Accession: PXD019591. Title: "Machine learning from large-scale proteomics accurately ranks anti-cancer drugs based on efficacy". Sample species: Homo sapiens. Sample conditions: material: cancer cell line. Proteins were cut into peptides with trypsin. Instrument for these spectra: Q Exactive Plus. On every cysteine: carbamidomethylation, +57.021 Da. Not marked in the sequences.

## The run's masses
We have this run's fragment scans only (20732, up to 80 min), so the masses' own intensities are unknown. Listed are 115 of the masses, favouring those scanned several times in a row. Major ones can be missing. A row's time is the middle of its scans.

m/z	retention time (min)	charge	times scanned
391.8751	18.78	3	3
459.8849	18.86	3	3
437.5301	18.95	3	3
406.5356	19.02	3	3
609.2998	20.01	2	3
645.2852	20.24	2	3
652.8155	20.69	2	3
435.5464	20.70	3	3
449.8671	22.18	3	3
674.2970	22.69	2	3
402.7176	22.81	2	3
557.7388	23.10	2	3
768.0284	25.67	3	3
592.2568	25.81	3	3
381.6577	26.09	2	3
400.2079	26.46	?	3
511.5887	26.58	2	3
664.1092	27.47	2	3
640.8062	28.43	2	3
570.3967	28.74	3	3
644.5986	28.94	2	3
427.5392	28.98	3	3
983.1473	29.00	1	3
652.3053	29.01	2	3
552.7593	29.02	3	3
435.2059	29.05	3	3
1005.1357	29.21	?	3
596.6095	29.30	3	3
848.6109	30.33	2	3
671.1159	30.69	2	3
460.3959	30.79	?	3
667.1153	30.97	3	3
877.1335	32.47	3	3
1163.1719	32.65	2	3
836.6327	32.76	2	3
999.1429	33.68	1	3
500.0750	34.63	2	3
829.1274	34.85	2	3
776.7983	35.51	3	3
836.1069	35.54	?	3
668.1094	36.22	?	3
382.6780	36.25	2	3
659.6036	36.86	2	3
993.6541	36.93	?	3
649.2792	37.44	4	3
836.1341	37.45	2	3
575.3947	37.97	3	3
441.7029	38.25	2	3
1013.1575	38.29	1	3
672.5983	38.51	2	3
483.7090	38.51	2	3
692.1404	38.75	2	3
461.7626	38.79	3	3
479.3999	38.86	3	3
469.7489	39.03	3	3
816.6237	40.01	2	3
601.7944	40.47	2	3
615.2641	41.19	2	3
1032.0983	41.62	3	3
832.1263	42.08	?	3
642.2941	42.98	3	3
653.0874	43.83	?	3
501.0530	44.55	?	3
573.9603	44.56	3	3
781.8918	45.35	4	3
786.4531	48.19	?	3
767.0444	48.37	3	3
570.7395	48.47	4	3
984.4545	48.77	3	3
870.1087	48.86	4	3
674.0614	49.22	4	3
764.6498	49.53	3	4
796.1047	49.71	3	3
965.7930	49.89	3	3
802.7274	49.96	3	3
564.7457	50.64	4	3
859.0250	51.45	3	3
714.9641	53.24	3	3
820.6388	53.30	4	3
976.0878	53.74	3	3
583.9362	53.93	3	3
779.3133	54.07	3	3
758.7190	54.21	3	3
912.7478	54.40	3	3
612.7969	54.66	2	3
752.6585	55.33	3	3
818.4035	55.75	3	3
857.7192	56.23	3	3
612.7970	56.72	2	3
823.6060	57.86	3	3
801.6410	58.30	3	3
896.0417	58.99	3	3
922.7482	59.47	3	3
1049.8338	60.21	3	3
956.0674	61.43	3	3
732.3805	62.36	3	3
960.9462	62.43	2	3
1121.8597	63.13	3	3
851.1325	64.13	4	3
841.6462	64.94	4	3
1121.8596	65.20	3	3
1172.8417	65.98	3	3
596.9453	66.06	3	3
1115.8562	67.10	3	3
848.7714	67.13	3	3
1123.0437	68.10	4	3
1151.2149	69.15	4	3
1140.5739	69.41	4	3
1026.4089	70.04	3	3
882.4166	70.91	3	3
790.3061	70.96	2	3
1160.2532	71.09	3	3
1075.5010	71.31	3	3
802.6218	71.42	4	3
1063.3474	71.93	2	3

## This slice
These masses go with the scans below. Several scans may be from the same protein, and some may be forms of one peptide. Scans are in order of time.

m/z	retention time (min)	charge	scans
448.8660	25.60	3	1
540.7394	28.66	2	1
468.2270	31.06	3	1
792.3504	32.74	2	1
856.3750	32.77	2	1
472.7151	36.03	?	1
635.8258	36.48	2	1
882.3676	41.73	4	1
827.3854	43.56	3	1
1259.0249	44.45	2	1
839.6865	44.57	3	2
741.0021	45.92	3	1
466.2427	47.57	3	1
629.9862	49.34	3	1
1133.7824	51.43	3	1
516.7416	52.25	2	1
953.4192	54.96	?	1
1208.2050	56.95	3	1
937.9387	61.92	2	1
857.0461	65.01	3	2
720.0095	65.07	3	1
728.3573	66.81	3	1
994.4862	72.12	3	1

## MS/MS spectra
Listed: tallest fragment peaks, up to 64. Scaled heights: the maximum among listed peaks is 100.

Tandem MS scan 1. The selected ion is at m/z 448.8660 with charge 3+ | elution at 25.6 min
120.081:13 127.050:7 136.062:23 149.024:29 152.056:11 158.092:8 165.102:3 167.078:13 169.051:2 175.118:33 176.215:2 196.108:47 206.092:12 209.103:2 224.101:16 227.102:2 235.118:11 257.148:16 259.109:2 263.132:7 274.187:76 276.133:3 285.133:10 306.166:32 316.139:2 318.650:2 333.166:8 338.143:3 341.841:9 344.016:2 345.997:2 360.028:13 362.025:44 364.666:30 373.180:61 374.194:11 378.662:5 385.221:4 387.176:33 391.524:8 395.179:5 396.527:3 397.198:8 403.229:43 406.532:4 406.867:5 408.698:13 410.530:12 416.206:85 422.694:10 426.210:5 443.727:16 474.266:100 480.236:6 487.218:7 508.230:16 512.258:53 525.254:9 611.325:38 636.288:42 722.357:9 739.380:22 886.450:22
What each peak is: 175.118 -> y1 +R; 274.187 -> y2 +V; 403.229 -> y3 +E; 474.266 -> y4 +A; 611.325 -> y5 +H; 306.166 -> y5^2; 739.380 -> y6 +Q; 886.450 -> y7 +F; 443.727 -> y7^2; 512.258 -> y8^2 +H; 341.841 -> y8^3; 374.194 -> y9^3 +P; 158.092 -> y1-17; 385.221 -> y3-18; 722.357 -> y6-17; 127.050 -> b2-98; 224.101 -> b3-98; 508.230 -> b5-98; 636.288 -> b6-98; 318.650 -> b6-98^2; 387.176 -> b7-98^2; 422.694 -> b8-98^2; 487.218 -> b9-98^2; 416.206 -> p-98^3; 209.103 -> internal-HA; 235.118 -> internal-PH; 276.133 -> internal-FQ; 285.133 -> internal-HF; 338.143 -> internal-HAE; 120.081 -> immonium F
Ranking:
#1 GS(+79.97)PHFQHAEVR - confident
Protein: Angiomotin-like protein 2 (AMOTL2, Q9Y2J4)

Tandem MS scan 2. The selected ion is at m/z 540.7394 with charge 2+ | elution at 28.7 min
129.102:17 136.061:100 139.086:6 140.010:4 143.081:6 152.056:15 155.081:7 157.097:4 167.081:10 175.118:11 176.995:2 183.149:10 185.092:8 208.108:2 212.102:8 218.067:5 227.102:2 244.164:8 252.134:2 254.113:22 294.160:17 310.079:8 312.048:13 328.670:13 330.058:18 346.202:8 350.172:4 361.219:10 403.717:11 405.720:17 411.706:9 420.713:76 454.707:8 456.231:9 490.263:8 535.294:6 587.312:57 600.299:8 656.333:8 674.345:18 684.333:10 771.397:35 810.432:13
What each peak is: 175.118 -> y1 +R; 361.219 -> y3 +VS; 490.263 -> y4 +E; 587.312 -> y5 +P; 294.160 -> y5^2; 185.092 -> b2 +PS; 167.081 -> b2-18; 157.097 -> a2
Ranking:
#1 PSGAT(+79.97)PEVSR - probable
#2 PS(+79.97)GATPEVSR - unlikely
Protein: Mucin-16 (MUC16, Q8WXI7)

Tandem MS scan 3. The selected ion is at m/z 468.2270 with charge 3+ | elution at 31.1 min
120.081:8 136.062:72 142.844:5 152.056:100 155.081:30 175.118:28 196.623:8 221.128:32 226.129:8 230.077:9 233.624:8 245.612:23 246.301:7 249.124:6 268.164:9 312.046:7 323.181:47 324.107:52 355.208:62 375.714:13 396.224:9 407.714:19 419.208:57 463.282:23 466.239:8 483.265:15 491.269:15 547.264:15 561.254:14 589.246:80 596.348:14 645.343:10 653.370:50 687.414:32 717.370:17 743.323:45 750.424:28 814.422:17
What each peak is: 175.118 -> y1 +R; 419.208 -> y3 +PM(+15.99); 547.264 -> y4 +Q; 717.370 -> y6 +GL; 814.422 -> y7 +P; 407.714 -> y7^2; 324.107 -> b2 +RS(+79.97); 589.246 -> b5 +PPA; 743.323 -> b7 +PG; 355.208 -> y3-64; 483.265 -> y4-64; 596.348 -> y5-64; 653.370 -> y6-64; 750.424 -> y7-64; 375.714 -> y7-64^2; 226.129 -> b2-98; 323.181 -> b3-98; 491.269 -> b5-98; 645.343 -> b7-98; 561.254 -> a5; 155.081 -> internal-PG; 268.164 -> internal-PGL; 396.224 -> internal-PGLQ
Ranking:
#1 RS(+79.97)PPAPGLQPM(+15.99)R - confident
Protein: Fos-related antigen 2 (FOSL2, P15408)

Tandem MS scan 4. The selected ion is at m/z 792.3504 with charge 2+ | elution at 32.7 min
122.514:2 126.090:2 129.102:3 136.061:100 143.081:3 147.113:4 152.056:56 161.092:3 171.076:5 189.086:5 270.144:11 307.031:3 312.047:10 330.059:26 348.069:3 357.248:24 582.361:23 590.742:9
What each peak is: 147.113 -> y1 +K; 357.248 -> y3 +PL; 582.361 -> y5 +PQ; 189.086 -> b2 +ST; 129.102 -> y1-18; 171.076 -> b2-18; 270.144 -> b3-18; 161.092 -> a2
Ranking:
#1 STVGSSDNSS(+79.97)PQPLK - possible
#2 STVGSS(+79.97)DNSSPQPLK - unlikely
#3 STVGSSDNS(+79.97)SPQPLK - unlikely
#4 STVGS(+79.97)SDNSSPQPLK - unlikely
Protein: Doublecortin domain-containing protein 2 (DCDC2, Q9UHG0)

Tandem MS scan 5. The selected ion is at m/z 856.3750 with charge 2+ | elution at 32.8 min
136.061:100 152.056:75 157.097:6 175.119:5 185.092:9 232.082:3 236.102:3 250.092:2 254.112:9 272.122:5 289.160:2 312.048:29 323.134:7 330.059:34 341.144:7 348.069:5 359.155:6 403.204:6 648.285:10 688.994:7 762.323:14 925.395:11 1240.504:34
What each peak is: 175.119 -> y1 +R; 289.160 -> y2 +N; 403.204 -> y3 +N; 648.285 -> y5 +NM; 762.323 -> y6 +N; 925.395 -> y7 +Y; 1240.504 -> y10 +SNN; 185.092 -> b2 +SP; 272.122 -> b3 +S; 359.155 -> b4 +S; 254.112 -> b3-18; 341.144 -> b4-18; 157.097 -> a2
Ranking:
#1 SPSSLSNNYNNMNNR - confident
Protein: Ubiquitin carboxyl-terminal hydrolase 15 (USP15, Q9Y4E8)

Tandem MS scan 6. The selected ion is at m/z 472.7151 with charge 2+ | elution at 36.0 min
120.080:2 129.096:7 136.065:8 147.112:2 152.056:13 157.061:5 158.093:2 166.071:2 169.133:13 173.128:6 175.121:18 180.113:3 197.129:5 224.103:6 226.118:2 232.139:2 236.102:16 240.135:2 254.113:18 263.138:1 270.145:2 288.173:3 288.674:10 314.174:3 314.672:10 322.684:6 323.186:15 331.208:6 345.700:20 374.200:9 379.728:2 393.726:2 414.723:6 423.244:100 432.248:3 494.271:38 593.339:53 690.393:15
What each peak is: 175.121 -> y1 +R; 232.139 -> y2 +G; 331.208 -> y3 +V; 494.271 -> y4 +Y; 593.339 -> y5 +V; 690.393 -> y6 +P; 345.700 -> y6^2; 158.093 -> y1-17; 157.061 -> b2-98; 254.113 -> b3-98; 169.133 -> internal-PV-28; 197.129 -> internal-PV; 263.138 -> internal-VY
Ranking:
#1 SS(+79.97)PVYVGR - likely
#2 S(+79.97)SPVYVGR - unlikely
Protein: Protein-glutamine gamma-glutamyltransferase 2 (TGM2, P21980)

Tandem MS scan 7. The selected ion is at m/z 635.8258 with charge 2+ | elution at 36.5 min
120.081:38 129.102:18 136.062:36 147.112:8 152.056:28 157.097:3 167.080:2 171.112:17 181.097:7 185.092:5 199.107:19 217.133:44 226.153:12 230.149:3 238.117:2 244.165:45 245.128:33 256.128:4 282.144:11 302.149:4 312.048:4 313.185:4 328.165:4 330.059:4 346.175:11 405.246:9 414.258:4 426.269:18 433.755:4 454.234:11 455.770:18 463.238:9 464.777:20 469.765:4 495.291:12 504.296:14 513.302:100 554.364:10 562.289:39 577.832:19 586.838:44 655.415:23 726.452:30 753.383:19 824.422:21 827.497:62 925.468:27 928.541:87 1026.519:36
What each peak is: 147.112 -> y1 +K; 244.165 -> y2 +P; 753.383 -> y6; 824.422 -> y7 +A; 925.468 -> y8 +T; 463.238 -> y8^2; 1026.519 -> y9 +T; 562.289 -> y10^2 +P; 245.128 -> b2 +FP; 346.175 -> b3 +T; 129.102 -> y1-18; 226.153 -> y2-18; 313.185 -> y3-98; 426.269 -> y4-98; 554.364 -> y5-98; 655.415 -> y6-98; 726.452 -> y7-98; 827.497 -> y8-98; 454.234 -> y8-18^2; 928.541 -> y9-98; 464.777 -> y9-98^2; 513.302 -> y10-98^2; 328.165 -> b3-18; 217.133 -> a2; 586.838 -> p-98^2; 171.112 -> internal-PT-28; 181.097 -> internal-PT-18; 199.107 -> internal-PT; 230.149 -> internal-TK; 120.081 -> immonium F
Ranking:
#1 FPTTATKIS(+79.97)PK - confident
Protein: Protein phosphatase 1 regulatory subunit 12A (PPP1R12A, O14974)

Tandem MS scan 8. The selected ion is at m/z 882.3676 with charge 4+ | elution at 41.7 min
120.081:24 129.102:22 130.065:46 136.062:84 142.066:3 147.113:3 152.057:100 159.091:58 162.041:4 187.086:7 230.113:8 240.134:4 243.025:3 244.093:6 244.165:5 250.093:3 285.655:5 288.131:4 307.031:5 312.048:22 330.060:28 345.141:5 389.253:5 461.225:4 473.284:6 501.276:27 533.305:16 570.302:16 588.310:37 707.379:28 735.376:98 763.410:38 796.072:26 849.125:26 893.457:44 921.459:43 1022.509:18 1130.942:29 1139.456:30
What each peak is: 147.113 -> y1 +K; 389.253 -> y3 +NK; 533.305 -> y5 +GS; 501.276 -> b5; 588.310 -> b6 +S; 735.376 -> b7 +F; 921.459 -> b8 +W; 461.225 -> b8^2; 1022.509 -> b9 +T; 129.102 -> y1-18; 570.302 -> b6-18; 285.655 -> b6-18^2; 473.284 -> a5; 707.379 -> a7; 893.457 -> a8; 345.141 -> internal-TQD; 120.081 -> immonium F; 159.091 -> immonium W
Ranking:
#1 RSTGVSFWTQDSDENEQEQQS(+79.97)DTEEGSNKK - possible
#2 RSTGVSFWTQDS(+79.97)DENEQEQQSDTEEGSNKK - unlikely
#3 RSTGVSFWTQDSDENEQEQQSDT(+79.97)EEGSNKK - unlikely
Protein: Protein phosphatase 1 regulatory subunit 12A (PPP1R12A, O14974)

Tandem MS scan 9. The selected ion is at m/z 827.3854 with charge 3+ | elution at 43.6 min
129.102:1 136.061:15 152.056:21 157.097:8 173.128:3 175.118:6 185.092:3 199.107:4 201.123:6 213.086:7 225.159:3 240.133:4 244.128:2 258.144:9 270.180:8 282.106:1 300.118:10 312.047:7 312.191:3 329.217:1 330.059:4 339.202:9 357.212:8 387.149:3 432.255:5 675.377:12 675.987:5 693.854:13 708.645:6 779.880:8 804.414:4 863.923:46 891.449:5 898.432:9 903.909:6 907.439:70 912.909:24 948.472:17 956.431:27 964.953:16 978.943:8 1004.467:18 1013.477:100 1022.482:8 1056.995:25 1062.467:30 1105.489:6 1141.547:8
What each peak is: 175.118 -> y1 +R; 432.255 -> y4 +GSI; 675.377 -> y7 +GSV; 804.414 -> y8 +E; 891.449 -> y9 +S; 948.472 -> y10 +G; 912.909 -> y18^2; 956.431 -> y19^2 +S; 1062.467 -> y21^2 +PD; 157.097 -> b2 +VG; 270.180 -> b3 +L; 357.212 -> b4 +S; 693.854 -> y14-98^2; 779.880 -> y16-98^2; 863.923 -> y18-98^2; 903.909 -> y18-18^2; 907.439 -> y19-98^2; 964.953 -> y20-98^2; 1013.477 -> y21-98^2; 1056.995 -> y22-98^2; 339.202 -> b4-18; 1004.467 -> b22-98^2; 129.102 -> a2; 329.217 -> a4; 173.128 -> internal-LS-28; 185.092 -> internal-SP; 201.123 -> internal-LS; 213.086 -> internal-PD; 240.133 -> internal-GLS-18; 244.128 -> internal-VGS; 258.144 -> internal-GLS; 282.106 -> internal-SPD-18; 300.118 -> internal-SPD; 387.149 -> internal-SPDS
Ranking:
#1 VGLSPDSPAGDRNS(+79.97)VGSEGSVGSIR - confident
Protein: Caskin-2 (CASKIN2, Q8WXE0)

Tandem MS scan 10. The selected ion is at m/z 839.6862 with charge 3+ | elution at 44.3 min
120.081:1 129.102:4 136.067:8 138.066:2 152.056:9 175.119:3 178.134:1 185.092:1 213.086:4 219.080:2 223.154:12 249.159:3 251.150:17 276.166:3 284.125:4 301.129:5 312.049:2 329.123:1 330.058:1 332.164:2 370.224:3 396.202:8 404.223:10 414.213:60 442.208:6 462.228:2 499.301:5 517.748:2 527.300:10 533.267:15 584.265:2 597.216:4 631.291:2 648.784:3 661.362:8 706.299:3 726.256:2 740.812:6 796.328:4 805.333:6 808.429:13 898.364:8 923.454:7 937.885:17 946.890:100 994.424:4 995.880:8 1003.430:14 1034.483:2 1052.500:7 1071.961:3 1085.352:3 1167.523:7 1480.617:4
What each peak is: 175.119 -> y1 +R; 276.166 -> y2 +T; 404.223 -> y3 +Q; 533.267 -> y4 +E; 661.362 -> y5 +K; 808.429 -> y6 +F; 923.454 -> y7 +D; 462.228 -> y7^2; 1052.500 -> y8 +E; 1167.523 -> y9 +D; 584.265 -> y9^2; 648.784 -> y10^2 +E; 706.299 -> y11^2 +D; 995.880 -> y16^2; 414.213 -> b3 +IYH; 527.300 -> b4 +L; 1034.483 -> y8-18; 517.748 -> y8-18^2; 1480.617 -> y12-98; 740.812 -> y12-98^2; 805.333 -> y13-98^2; 898.364 -> y15-98^2; 946.890 -> y16-98^2; 1003.430 -> y17-98^2; 1071.961 -> y18-98^2; 396.202 -> b3-18; 249.159 -> a2; 499.301 -> a4; 185.092 -> internal-PD-28; 213.086 -> internal-PD; 223.154 -> internal-HL-28; 251.150 -> internal-HL; 284.125 -> internal-PDA; 301.129 -> internal-YH; 120.081 -> immonium F
Ranking:
#1 IYHLPDAES(+79.97)DEDEDFKEQTR - confident
Protein: Septin-2 (SEPTIN2, Q15019)

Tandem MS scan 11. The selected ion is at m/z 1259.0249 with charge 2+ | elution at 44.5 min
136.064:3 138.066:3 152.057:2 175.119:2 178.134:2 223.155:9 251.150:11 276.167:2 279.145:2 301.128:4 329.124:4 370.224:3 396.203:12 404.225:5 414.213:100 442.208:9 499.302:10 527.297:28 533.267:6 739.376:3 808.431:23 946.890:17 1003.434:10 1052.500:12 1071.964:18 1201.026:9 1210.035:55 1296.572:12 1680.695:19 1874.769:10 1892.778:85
The same neutral mass as scan 10, at another charge and at about the same time. Recurring here: scan 10's b3, b4, y1, y2, y3, y4, y6 and y8.
What each peak is: 175.119 -> y1 +R; 276.167 -> y2 +T; 404.225 -> y3 +Q; 533.267 -> y4 +E; 808.431 -> y6 +FK; 1052.500 -> y8 +ED; 1296.572 -> y10 +ED; 414.213 -> b3 +IYH; 527.297 -> b4 +L; 739.376 -> b6 +PD; 1680.695 -> y14-98; 1892.778 -> y16-98; 946.890 -> y16-98^2; 1003.434 -> y17-98^2; 1071.964 -> y18-98^2; 396.203 -> b3-18; 499.302 -> a4; 1210.035 -> p-98^2; 223.155 -> internal-HL-28; 251.150 -> internal-HL; 301.128 -> internal-YH
Ranking:
#1 IYHLPDAES(+79.97)DEDEDFKEQTR - confident
Protein: Septin-2 (SEPTIN2, Q15019)

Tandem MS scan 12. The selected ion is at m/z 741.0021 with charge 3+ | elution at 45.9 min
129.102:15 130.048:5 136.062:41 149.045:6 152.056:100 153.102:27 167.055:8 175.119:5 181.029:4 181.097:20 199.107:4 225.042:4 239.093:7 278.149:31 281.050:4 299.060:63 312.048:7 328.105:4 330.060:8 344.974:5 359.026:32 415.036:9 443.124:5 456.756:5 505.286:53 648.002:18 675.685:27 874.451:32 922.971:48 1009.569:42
What each peak is: 175.119 -> y1 +R; 456.756 -> y8^2; 1009.569 -> y9 +P; 505.286 -> y9^2; 874.451 -> y17-98^2; 922.971 -> y18-98^2; 181.097 -> b2-98; 278.149 -> b3-98
Ranking:
#1 T(+79.97)PPSTTVGSHS(+79.97)PPETPVLTR - unlikely
#2 T(+79.97)PPSTT(+79.97)VGSHSPPETPVLTR - unlikely
#3 T(+79.97)PPSTTVGS(+79.97)HSPPETPVLTR - unlikely
#4 T(+79.97)PPST(+79.97)TVGSHSPPETPVLTR - unlikely
Protein: MYND-type zinc finger-containing chromatin reader ZMYND8 (ZMYND8, Q9ULU4), if the peptide is right

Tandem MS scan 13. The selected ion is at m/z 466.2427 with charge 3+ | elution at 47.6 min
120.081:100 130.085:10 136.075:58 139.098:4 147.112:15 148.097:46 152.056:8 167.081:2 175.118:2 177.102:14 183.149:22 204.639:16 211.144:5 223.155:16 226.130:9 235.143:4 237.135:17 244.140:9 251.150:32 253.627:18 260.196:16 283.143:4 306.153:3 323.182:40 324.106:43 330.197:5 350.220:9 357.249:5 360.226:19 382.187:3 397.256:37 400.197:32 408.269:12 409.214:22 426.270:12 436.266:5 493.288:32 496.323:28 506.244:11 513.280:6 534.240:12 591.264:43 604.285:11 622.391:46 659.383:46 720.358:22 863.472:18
What each peak is: 147.112 -> y1 +K; 260.196 -> y2 +L; 397.256 -> y3 +H; 496.323 -> y4 +V; 659.383 -> y5 +Y; 330.197 -> y5^2; 863.472 -> y7 +GF; 324.106 -> b2 +RS(+79.97); 534.240 -> b4 +PL; 591.264 -> b5 +G; 130.085 -> y1-17; 226.130 -> b2-98; 323.182 -> b3-98; 436.266 -> b4-98; 493.288 -> b5-98; 506.244 -> a4; 183.149 -> internal-PL-28; 211.144 -> internal-PL; 223.155 -> internal-HL-28; 237.135 -> internal-VH; 251.150 -> internal-HL; 350.220 -> internal-VHL; 400.197 -> internal-YVH; 513.280 -> internal-YVHL; 120.081 -> immonium F; 136.075 -> immonium Y
Ranking:
#1 RS(+79.97)PLGFYVHLK - confident
Protein: RNA-binding protein 12B (RBM12B, Q8IXT5)

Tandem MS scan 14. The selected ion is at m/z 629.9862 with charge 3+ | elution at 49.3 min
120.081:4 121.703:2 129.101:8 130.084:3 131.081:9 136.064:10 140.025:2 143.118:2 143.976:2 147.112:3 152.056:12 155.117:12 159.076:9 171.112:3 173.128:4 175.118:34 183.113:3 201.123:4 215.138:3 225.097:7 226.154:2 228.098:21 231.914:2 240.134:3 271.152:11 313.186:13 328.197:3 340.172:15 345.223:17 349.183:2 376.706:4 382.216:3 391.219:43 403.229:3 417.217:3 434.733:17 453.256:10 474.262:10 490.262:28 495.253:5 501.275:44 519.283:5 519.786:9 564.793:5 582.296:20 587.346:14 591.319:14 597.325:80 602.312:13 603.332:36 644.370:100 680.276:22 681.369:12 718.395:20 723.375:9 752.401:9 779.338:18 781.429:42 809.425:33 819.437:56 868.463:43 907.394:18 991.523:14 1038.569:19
What each peak is: 175.118 -> y1 +R; 345.223 -> y3 +GL; 474.262 -> y4 +E; 587.346 -> y5 +L; 644.370 -> y6 +G; 781.429 -> y7 +H; 391.219 -> y7^2; 868.463 -> y8 +S; 434.733 -> y8^2; 1038.569 -> y10 +GL; 519.786 -> y10^2; 271.152 -> b2 +RN; 680.276 -> b5 +S(+79.97)IE; 779.338 -> b6 +V; 907.394 -> b8 +AG; 328.197 -> y3-17; 382.216 -> y7-18^2; 340.172 -> b3-98; 453.256 -> b4-98; 582.296 -> b5-98; 681.369 -> b6-98; 752.401 -> b7-98; 376.706 -> b7-98^2; 809.425 -> b8-98; 602.312 -> b12-98^2; 723.375 -> b14-98^2; 597.325 -> p-98^3; 143.118 -> internal-VA-28; 171.112 -> internal-VA; 173.128 -> internal-LS-28; 183.113 -> internal-LS-18; 201.123 -> internal-LS; 225.097 -> internal-SH
Ranking:
#1 RNS(+79.97)IEVAGLSHGLEGLR - confident
Protein: Tyrosine-protein phosphatase non-receptor type 21 (PTPN21, Q16825)

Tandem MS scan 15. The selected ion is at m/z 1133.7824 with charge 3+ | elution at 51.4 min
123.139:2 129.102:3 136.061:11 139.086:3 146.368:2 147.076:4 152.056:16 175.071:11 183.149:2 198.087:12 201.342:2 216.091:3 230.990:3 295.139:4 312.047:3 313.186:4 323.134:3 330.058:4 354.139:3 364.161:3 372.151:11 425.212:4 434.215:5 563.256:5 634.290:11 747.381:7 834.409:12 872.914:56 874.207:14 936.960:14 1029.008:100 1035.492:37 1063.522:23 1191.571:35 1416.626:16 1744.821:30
What each peak is: 434.215 -> y3 +QMR; 563.256 -> y4 +E; 634.290 -> y5 +A; 747.381 -> y6 +L; 834.409 -> y7 +S; 1063.522 -> y9 +TQ; 1191.571 -> y11 +GA; 1744.821 -> y17; 872.914 -> y17^2; 936.960 -> y18^2 +K; 1029.008 -> y20^2 +PS; 175.071 -> b2 +SS; 1416.626 -> y27-98^2; 372.151 -> b4-98; 147.076 -> a2; 313.186 -> internal-PSK; 425.212 -> internal-PGGNV
Ranking:
#1 SSS(+79.97)QPS(+79.97)SCCSDPSKPGGNVEGATQSLAEQMR - unlikely
#2 SSS(+79.97)QPSS(+79.97)CCSDPSKPGGNVEGATQSLAEQMR - unlikely
#3 SSS(+79.97)QPSSCCS(+79.97)DPSKPGGNVEGATQSLAEQMR - unlikely
#4 SSSQPS(+79.97)S(+79.97)CCSDPSKPGGNVEGATQSLAEQMR - unlikely
Protein: Sequestosome-1 (SQSTM1, Q13501), if the peptide is right

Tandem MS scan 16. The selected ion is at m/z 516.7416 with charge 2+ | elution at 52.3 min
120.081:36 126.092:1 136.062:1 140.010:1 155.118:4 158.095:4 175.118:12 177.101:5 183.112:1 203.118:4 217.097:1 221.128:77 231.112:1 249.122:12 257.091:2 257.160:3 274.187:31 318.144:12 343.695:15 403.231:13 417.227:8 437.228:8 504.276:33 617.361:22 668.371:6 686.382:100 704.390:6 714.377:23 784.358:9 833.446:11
What each peak is: 175.118 -> y1 +R; 274.187 -> y2 +V; 403.231 -> y3 +E; 504.276 -> y4 +T; 617.361 -> y5 +L; 784.358 -> y6 +S(+79.97); 249.122 -> b2 +TF; 158.095 -> y1-17; 257.160 -> y2-17; 686.382 -> y6-98; 343.695 -> y6-98^2; 833.446 -> y7-98; 417.227 -> y7-98^2; 231.112 -> b2-18; 318.144 -> b3-98; 221.128 -> a2; 120.081 -> immonium F
Ranking:
#1 TFS(+79.97)LTEVR - confident
Protein: Chromosome-associated kinesin KIF4A (KIF4A, O95239)

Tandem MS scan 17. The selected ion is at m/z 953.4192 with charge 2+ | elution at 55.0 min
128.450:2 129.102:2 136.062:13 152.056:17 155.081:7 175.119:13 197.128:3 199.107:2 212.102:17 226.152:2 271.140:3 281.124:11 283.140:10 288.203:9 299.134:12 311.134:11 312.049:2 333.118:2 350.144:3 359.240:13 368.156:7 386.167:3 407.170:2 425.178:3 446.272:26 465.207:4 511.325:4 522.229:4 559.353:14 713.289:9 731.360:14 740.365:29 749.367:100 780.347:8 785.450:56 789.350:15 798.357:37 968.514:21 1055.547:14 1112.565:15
What each peak is: 175.119 -> y1 +R; 288.203 -> y2 +L; 359.240 -> y3 +A; 446.272 -> y4 +S; 559.353 -> y5 +L; 785.450 -> y7 +PE; 798.357 -> y17^2; 311.134 -> b4; 465.207 -> b6 +PG; 522.229 -> b7 +G; 968.514 -> y10-98; 1055.547 -> y11-98; 1112.565 -> y12-98; 749.367 -> y17-98^2; 789.350 -> y17-18^2; 155.081 -> a2; 212.102 -> a3; 283.140 -> a4; 299.134 -> internal-PGGS; 386.167 -> internal-PGGSS
Ranking:
#1 (-17.03)-QAGAPGGSSGSGGS(+79.97)PELSALR - confident
Protein: Angiomotin-like protein 2 (AMOTL2, Q9Y2J4)

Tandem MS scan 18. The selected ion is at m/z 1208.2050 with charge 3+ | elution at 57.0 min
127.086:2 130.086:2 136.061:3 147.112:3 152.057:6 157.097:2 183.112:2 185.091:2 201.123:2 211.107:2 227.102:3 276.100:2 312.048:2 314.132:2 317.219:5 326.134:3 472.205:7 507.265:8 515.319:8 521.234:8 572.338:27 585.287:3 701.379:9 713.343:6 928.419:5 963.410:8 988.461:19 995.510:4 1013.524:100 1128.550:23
What each peak is: 147.112 -> y1 +K; 317.219 -> y3 +GL; 515.319 -> y5 +PT; 572.338 -> y6 +G; 701.379 -> y7 +E; 1013.524 -> y10 +PSQ; 507.265 -> y10^2; 1128.550 -> y11 +D; 928.419 -> b9; 130.086 -> y1-17; 995.510 -> y10-18; 211.107 -> b2-18; 326.134 -> b3-18; 201.123 -> a2; 157.097 -> internal-PS-28; 185.091 -> internal-PS; 227.102 -> internal-PE; 276.100 -> internal-QM(+15.99); 314.132 -> internal-PES; 472.205 -> internal-PSTGE; 585.287 -> internal-PSTGEL
Ranking:
#1 EVDPSTGELQSLQM(+15.99)PESEGPS(+79.97)SLDPSQEGPTGLK - unlikely
#2 EVDPSTGELQSLQM(+15.99)PESEGPSS(+79.97)LDPSQEGPTGLK - unlikely
#3 EVDPSTGELQSLQM(+15.99)PES(+79.97)EGPSSLDPSQEGPTGLK - unlikely
#4 EVDPSTGELQS(+79.97)LQM(+15.99)PESEGPSSLDPSQEGPTGLK - unlikely
Protein: Sequestosome-1 (SQSTM1, Q13501), if the peptide is right

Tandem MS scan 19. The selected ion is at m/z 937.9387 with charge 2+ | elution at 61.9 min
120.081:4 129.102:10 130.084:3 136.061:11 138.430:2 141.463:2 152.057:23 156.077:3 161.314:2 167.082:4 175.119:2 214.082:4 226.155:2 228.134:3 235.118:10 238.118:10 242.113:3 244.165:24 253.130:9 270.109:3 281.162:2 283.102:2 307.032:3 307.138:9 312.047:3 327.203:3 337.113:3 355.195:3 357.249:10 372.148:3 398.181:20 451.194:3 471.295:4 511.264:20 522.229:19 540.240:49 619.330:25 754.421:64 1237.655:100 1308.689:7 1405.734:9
What each peak is: 244.165 -> y2 +PK; 357.249 -> y3 +L; 471.295 -> y4 +N; 754.421 -> y6 +PW; 1237.655 -> y11; 619.330 -> y11^2; 1308.689 -> y12 +A; 1405.734 -> y13 +P; 129.102 -> y1-18; 130.084 -> y1-17; 226.155 -> y2-18; 214.082 -> b3-18; 372.148 -> b5-98; 540.240 -> b7-98; 228.134 -> internal-NL; 270.109 -> internal-PGD; 398.181 -> internal-PWN; 511.264 -> internal-LPWN
Ranking:
#1 SGSAS(+79.97)PAPGDTLPWNLPK - likely
#2 SGS(+79.97)ASPAPGDTLPWNLPK - unlikely
#3 S(+79.97)GSASPAPGDTLPWNLPK - unlikely
Protein: Isoform 6 of Dystonin (DST, Q03001-11)

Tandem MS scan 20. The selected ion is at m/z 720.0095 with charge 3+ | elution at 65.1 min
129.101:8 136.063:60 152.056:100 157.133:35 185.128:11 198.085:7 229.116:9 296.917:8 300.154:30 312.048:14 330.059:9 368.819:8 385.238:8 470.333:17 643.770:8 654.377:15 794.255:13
What each peak is: 470.333 -> y4; 185.128 -> b2 +AI; 300.154 -> b3 +D; 129.101 -> y1-18; 654.377 -> y6-98; 157.133 -> a2
Ranking:
#1 AIDIYEQVGTNAMDS(+79.97)PLLK - possible
Protein: Alpha-soluble NSF attachment protein (NAPA, P54920), if the peptide is right

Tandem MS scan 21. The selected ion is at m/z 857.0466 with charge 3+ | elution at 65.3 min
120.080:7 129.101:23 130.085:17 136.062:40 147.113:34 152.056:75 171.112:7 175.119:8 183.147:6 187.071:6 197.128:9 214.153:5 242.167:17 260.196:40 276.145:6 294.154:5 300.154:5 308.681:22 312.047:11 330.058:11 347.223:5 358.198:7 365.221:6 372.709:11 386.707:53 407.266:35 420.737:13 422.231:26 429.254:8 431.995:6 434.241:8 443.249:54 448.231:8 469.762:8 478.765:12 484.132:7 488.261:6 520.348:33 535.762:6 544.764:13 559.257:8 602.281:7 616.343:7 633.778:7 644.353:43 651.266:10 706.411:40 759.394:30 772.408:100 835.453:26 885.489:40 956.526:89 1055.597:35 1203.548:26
What each peak is: 147.113 -> y1 +K; 260.196 -> y2 +I; 706.411 -> y6; 1203.548 -> y9 +CT(+79.97)R; 602.281 -> y9^2; 129.101 -> y1-18; 130.085 -> y1-17; 120.080 -> immonium F
Ranking:
#1 LNTMS(+79.97)KFTFTDCT(+79.97)RFDALIK - unlikely
#2 LNT(+79.97)MSKFTFTDCT(+79.97)RFDALIK - unlikely
#3 LNTMSKFTFT(+79.97)DCT(+79.97)RFDALIK - unlikely
#4 LNTMSKFT(+79.97)FTDCT(+79.97)RFDALIK - unlikely
Protein: Cytoplasmic dynein 2 heavy chain 1 (DYNC2H1, Q8NCM8), if the peptide is right

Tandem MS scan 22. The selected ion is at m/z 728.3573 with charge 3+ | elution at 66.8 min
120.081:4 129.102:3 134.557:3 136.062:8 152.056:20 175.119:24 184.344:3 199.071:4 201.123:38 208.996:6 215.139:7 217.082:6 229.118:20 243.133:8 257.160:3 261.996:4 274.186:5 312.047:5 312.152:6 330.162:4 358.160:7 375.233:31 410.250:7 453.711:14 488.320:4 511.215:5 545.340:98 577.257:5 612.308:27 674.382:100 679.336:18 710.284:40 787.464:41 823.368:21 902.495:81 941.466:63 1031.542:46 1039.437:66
What each peak is: 175.119 -> y1 +R; 274.186 -> y2 +V; 375.233 -> y3 +T; 488.320 -> y4 +L; 545.340 -> y5 +G; 674.382 -> y6 +E; 787.464 -> y7 +I; 902.495 -> y8 +D; 1031.542 -> y9 +E; 710.284 -> b6; 823.368 -> b7 +L; 1039.437 -> b9 +TD; 257.160 -> y2-17; 410.250 -> b4-98; 577.257 -> b5-18; 612.308 -> b6-98; 453.711 -> b8-18^2; 941.466 -> b9-98; 511.215 -> b9-18^2; 199.071 -> internal-TD-18; 201.123 -> internal-LS; 215.139 -> internal-LT; 217.082 -> internal-TD; 229.118 -> internal-DL; 243.133 -> internal-LE; 358.160 -> internal-DLE
Ranking:
#1 RAS(+79.97)LSDLTDLEDIEGLTVR - probable
#2 RASLS(+79.97)DLTDLEDIEGLTVR - unlikely
Protein: E3 ubiquitin-protein ligase rififylin (RFFL, Q8WZ73)

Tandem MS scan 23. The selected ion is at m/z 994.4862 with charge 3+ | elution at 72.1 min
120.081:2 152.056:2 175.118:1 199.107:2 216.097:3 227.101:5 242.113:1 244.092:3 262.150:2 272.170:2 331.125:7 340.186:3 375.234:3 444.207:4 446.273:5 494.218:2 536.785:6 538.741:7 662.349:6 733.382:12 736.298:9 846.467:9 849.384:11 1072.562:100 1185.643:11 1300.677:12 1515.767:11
What each peak is: 175.118 -> y1 +R; 262.150 -> y2 +S; 375.234 -> y3 +L; 446.273 -> y4 +A; 662.349 -> y6 +SE; 733.382 -> y7 +A; 846.467 -> y8 +I; 1072.562 -> y10 +PE; 536.785 -> y10^2; 1185.643 -> y11 +I; 1300.677 -> y12 +D; 1515.767 -> y14 +SQ; 736.298 -> b6; 849.384 -> b7 +I; 538.741 -> b10-18^2; 199.107 -> internal-PE-28; 216.097 -> internal-SQ; 227.101 -> internal-PE; 244.092 -> internal-QD; 331.125 -> internal-SQD; 340.186 -> internal-IPE; 444.207 -> internal-LSQD
Ranking:
#1 TRS(+79.97)PDVISSASTALSQDIPEIASEALSR - likely
#2 T(+79.97)RSPDVISSASTALSQDIPEIASEALSR - unlikely
Protein: Enhancer of mRNA-decapping protein 4 (EDC4, Q6P2E9)

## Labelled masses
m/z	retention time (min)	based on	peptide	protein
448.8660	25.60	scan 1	GS(+79.97)PHFQHAEVR	AMOTL2
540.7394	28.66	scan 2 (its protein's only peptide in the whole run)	PSGAT(+79.97)PEVSR (site uncertain)	MUC16 (rests on one peptide)
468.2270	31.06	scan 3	RS(+79.97)PPAPGLQPM(+15.99)R	FOSL2
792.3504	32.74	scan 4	STVGSSDNSS(+79.97)PQPLK (site uncertain)	DCDC2
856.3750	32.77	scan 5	SPSSLSNNYNNMNNR	USP15
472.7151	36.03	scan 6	SS(+79.97)PVYVGR (site uncertain)	TGM2
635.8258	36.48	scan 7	FPTTATKIS(+79.97)PK	PPP1R12A
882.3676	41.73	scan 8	RSTGVSFWTQDSDENEQEQQS(+79.97)DTEEGSNKK (site uncertain)	PPP1R12A
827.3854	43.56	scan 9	VGLSPDSPAGDRNS(+79.97)VGSEGSVGSIR	CASKIN2
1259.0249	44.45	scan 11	IYHLPDAES(+79.97)DEDEDFKEQTR	SEPTIN2
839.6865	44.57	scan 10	IYHLPDAES(+79.97)DEDEDFKEQTR	SEPTIN2
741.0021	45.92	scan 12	T(+79.97)PPSTTVGSHS(+79.97)PPETPVLTR (only a guess)	ZMYND8, if the peptide is right
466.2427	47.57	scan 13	RS(+79.97)PLGFYVHLK	RBM12B
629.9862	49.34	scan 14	RNS(+79.97)IEVAGLSHGLEGLR	PTPN21
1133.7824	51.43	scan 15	SSS(+79.97)QPS(+79.97)SCCSDPSKPGGNVEGATQSLAEQMR (only a guess)	SQSTM1, if the peptide is right
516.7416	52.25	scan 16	TFS(+79.97)LTEVR	KIF4A
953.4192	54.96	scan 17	(-17.03)-QAGAPGGSSGSGGS(+79.97)PELSALR	AMOTL2
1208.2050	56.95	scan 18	EVDPSTGELQSLQM(+15.99)PESEGPS(+79.97)SLDPSQEGPTGLK (only a guess)	SQSTM1, if the peptide is right
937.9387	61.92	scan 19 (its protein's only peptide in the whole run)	SGSAS(+79.97)PAPGDTLPWNLPK (site uncertain)	DST (rests on one peptide)
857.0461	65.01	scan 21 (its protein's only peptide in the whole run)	LNTMS(+79.97)KFTFTDCT(+79.97)RFDALIK (only a guess)	DYNC2H1, if the peptide is right (rests on one peptide)
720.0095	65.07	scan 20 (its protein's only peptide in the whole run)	AIDIYEQVGTNAMDS(+79.97)PLLK (uncertain)	NAPA, if the peptide is right (rests on one peptide)
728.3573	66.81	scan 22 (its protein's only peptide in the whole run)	RAS(+79.97)LSDLTDLEDIEGLTVR (site uncertain)	RFFL (rests on one peptide)
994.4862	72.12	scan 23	TRS(+79.97)PDVISSASTALSQDIPEIASEALSR (site uncertain)	EDC4

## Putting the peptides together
- Scans 1 and 17: 2 peptides of Angiomotin-like protein 2 (AMOTL2, Q9Y2J4). These scans cover residues 235-245 and 527-547 of its 779 residues.
- Scans 7 and 8: 2 peptides of Protein phosphatase 1 regulatory subunit 12A (PPP1R12A, O14974). These scans cover residues 414-424 and 851-880 of its 1030 residues.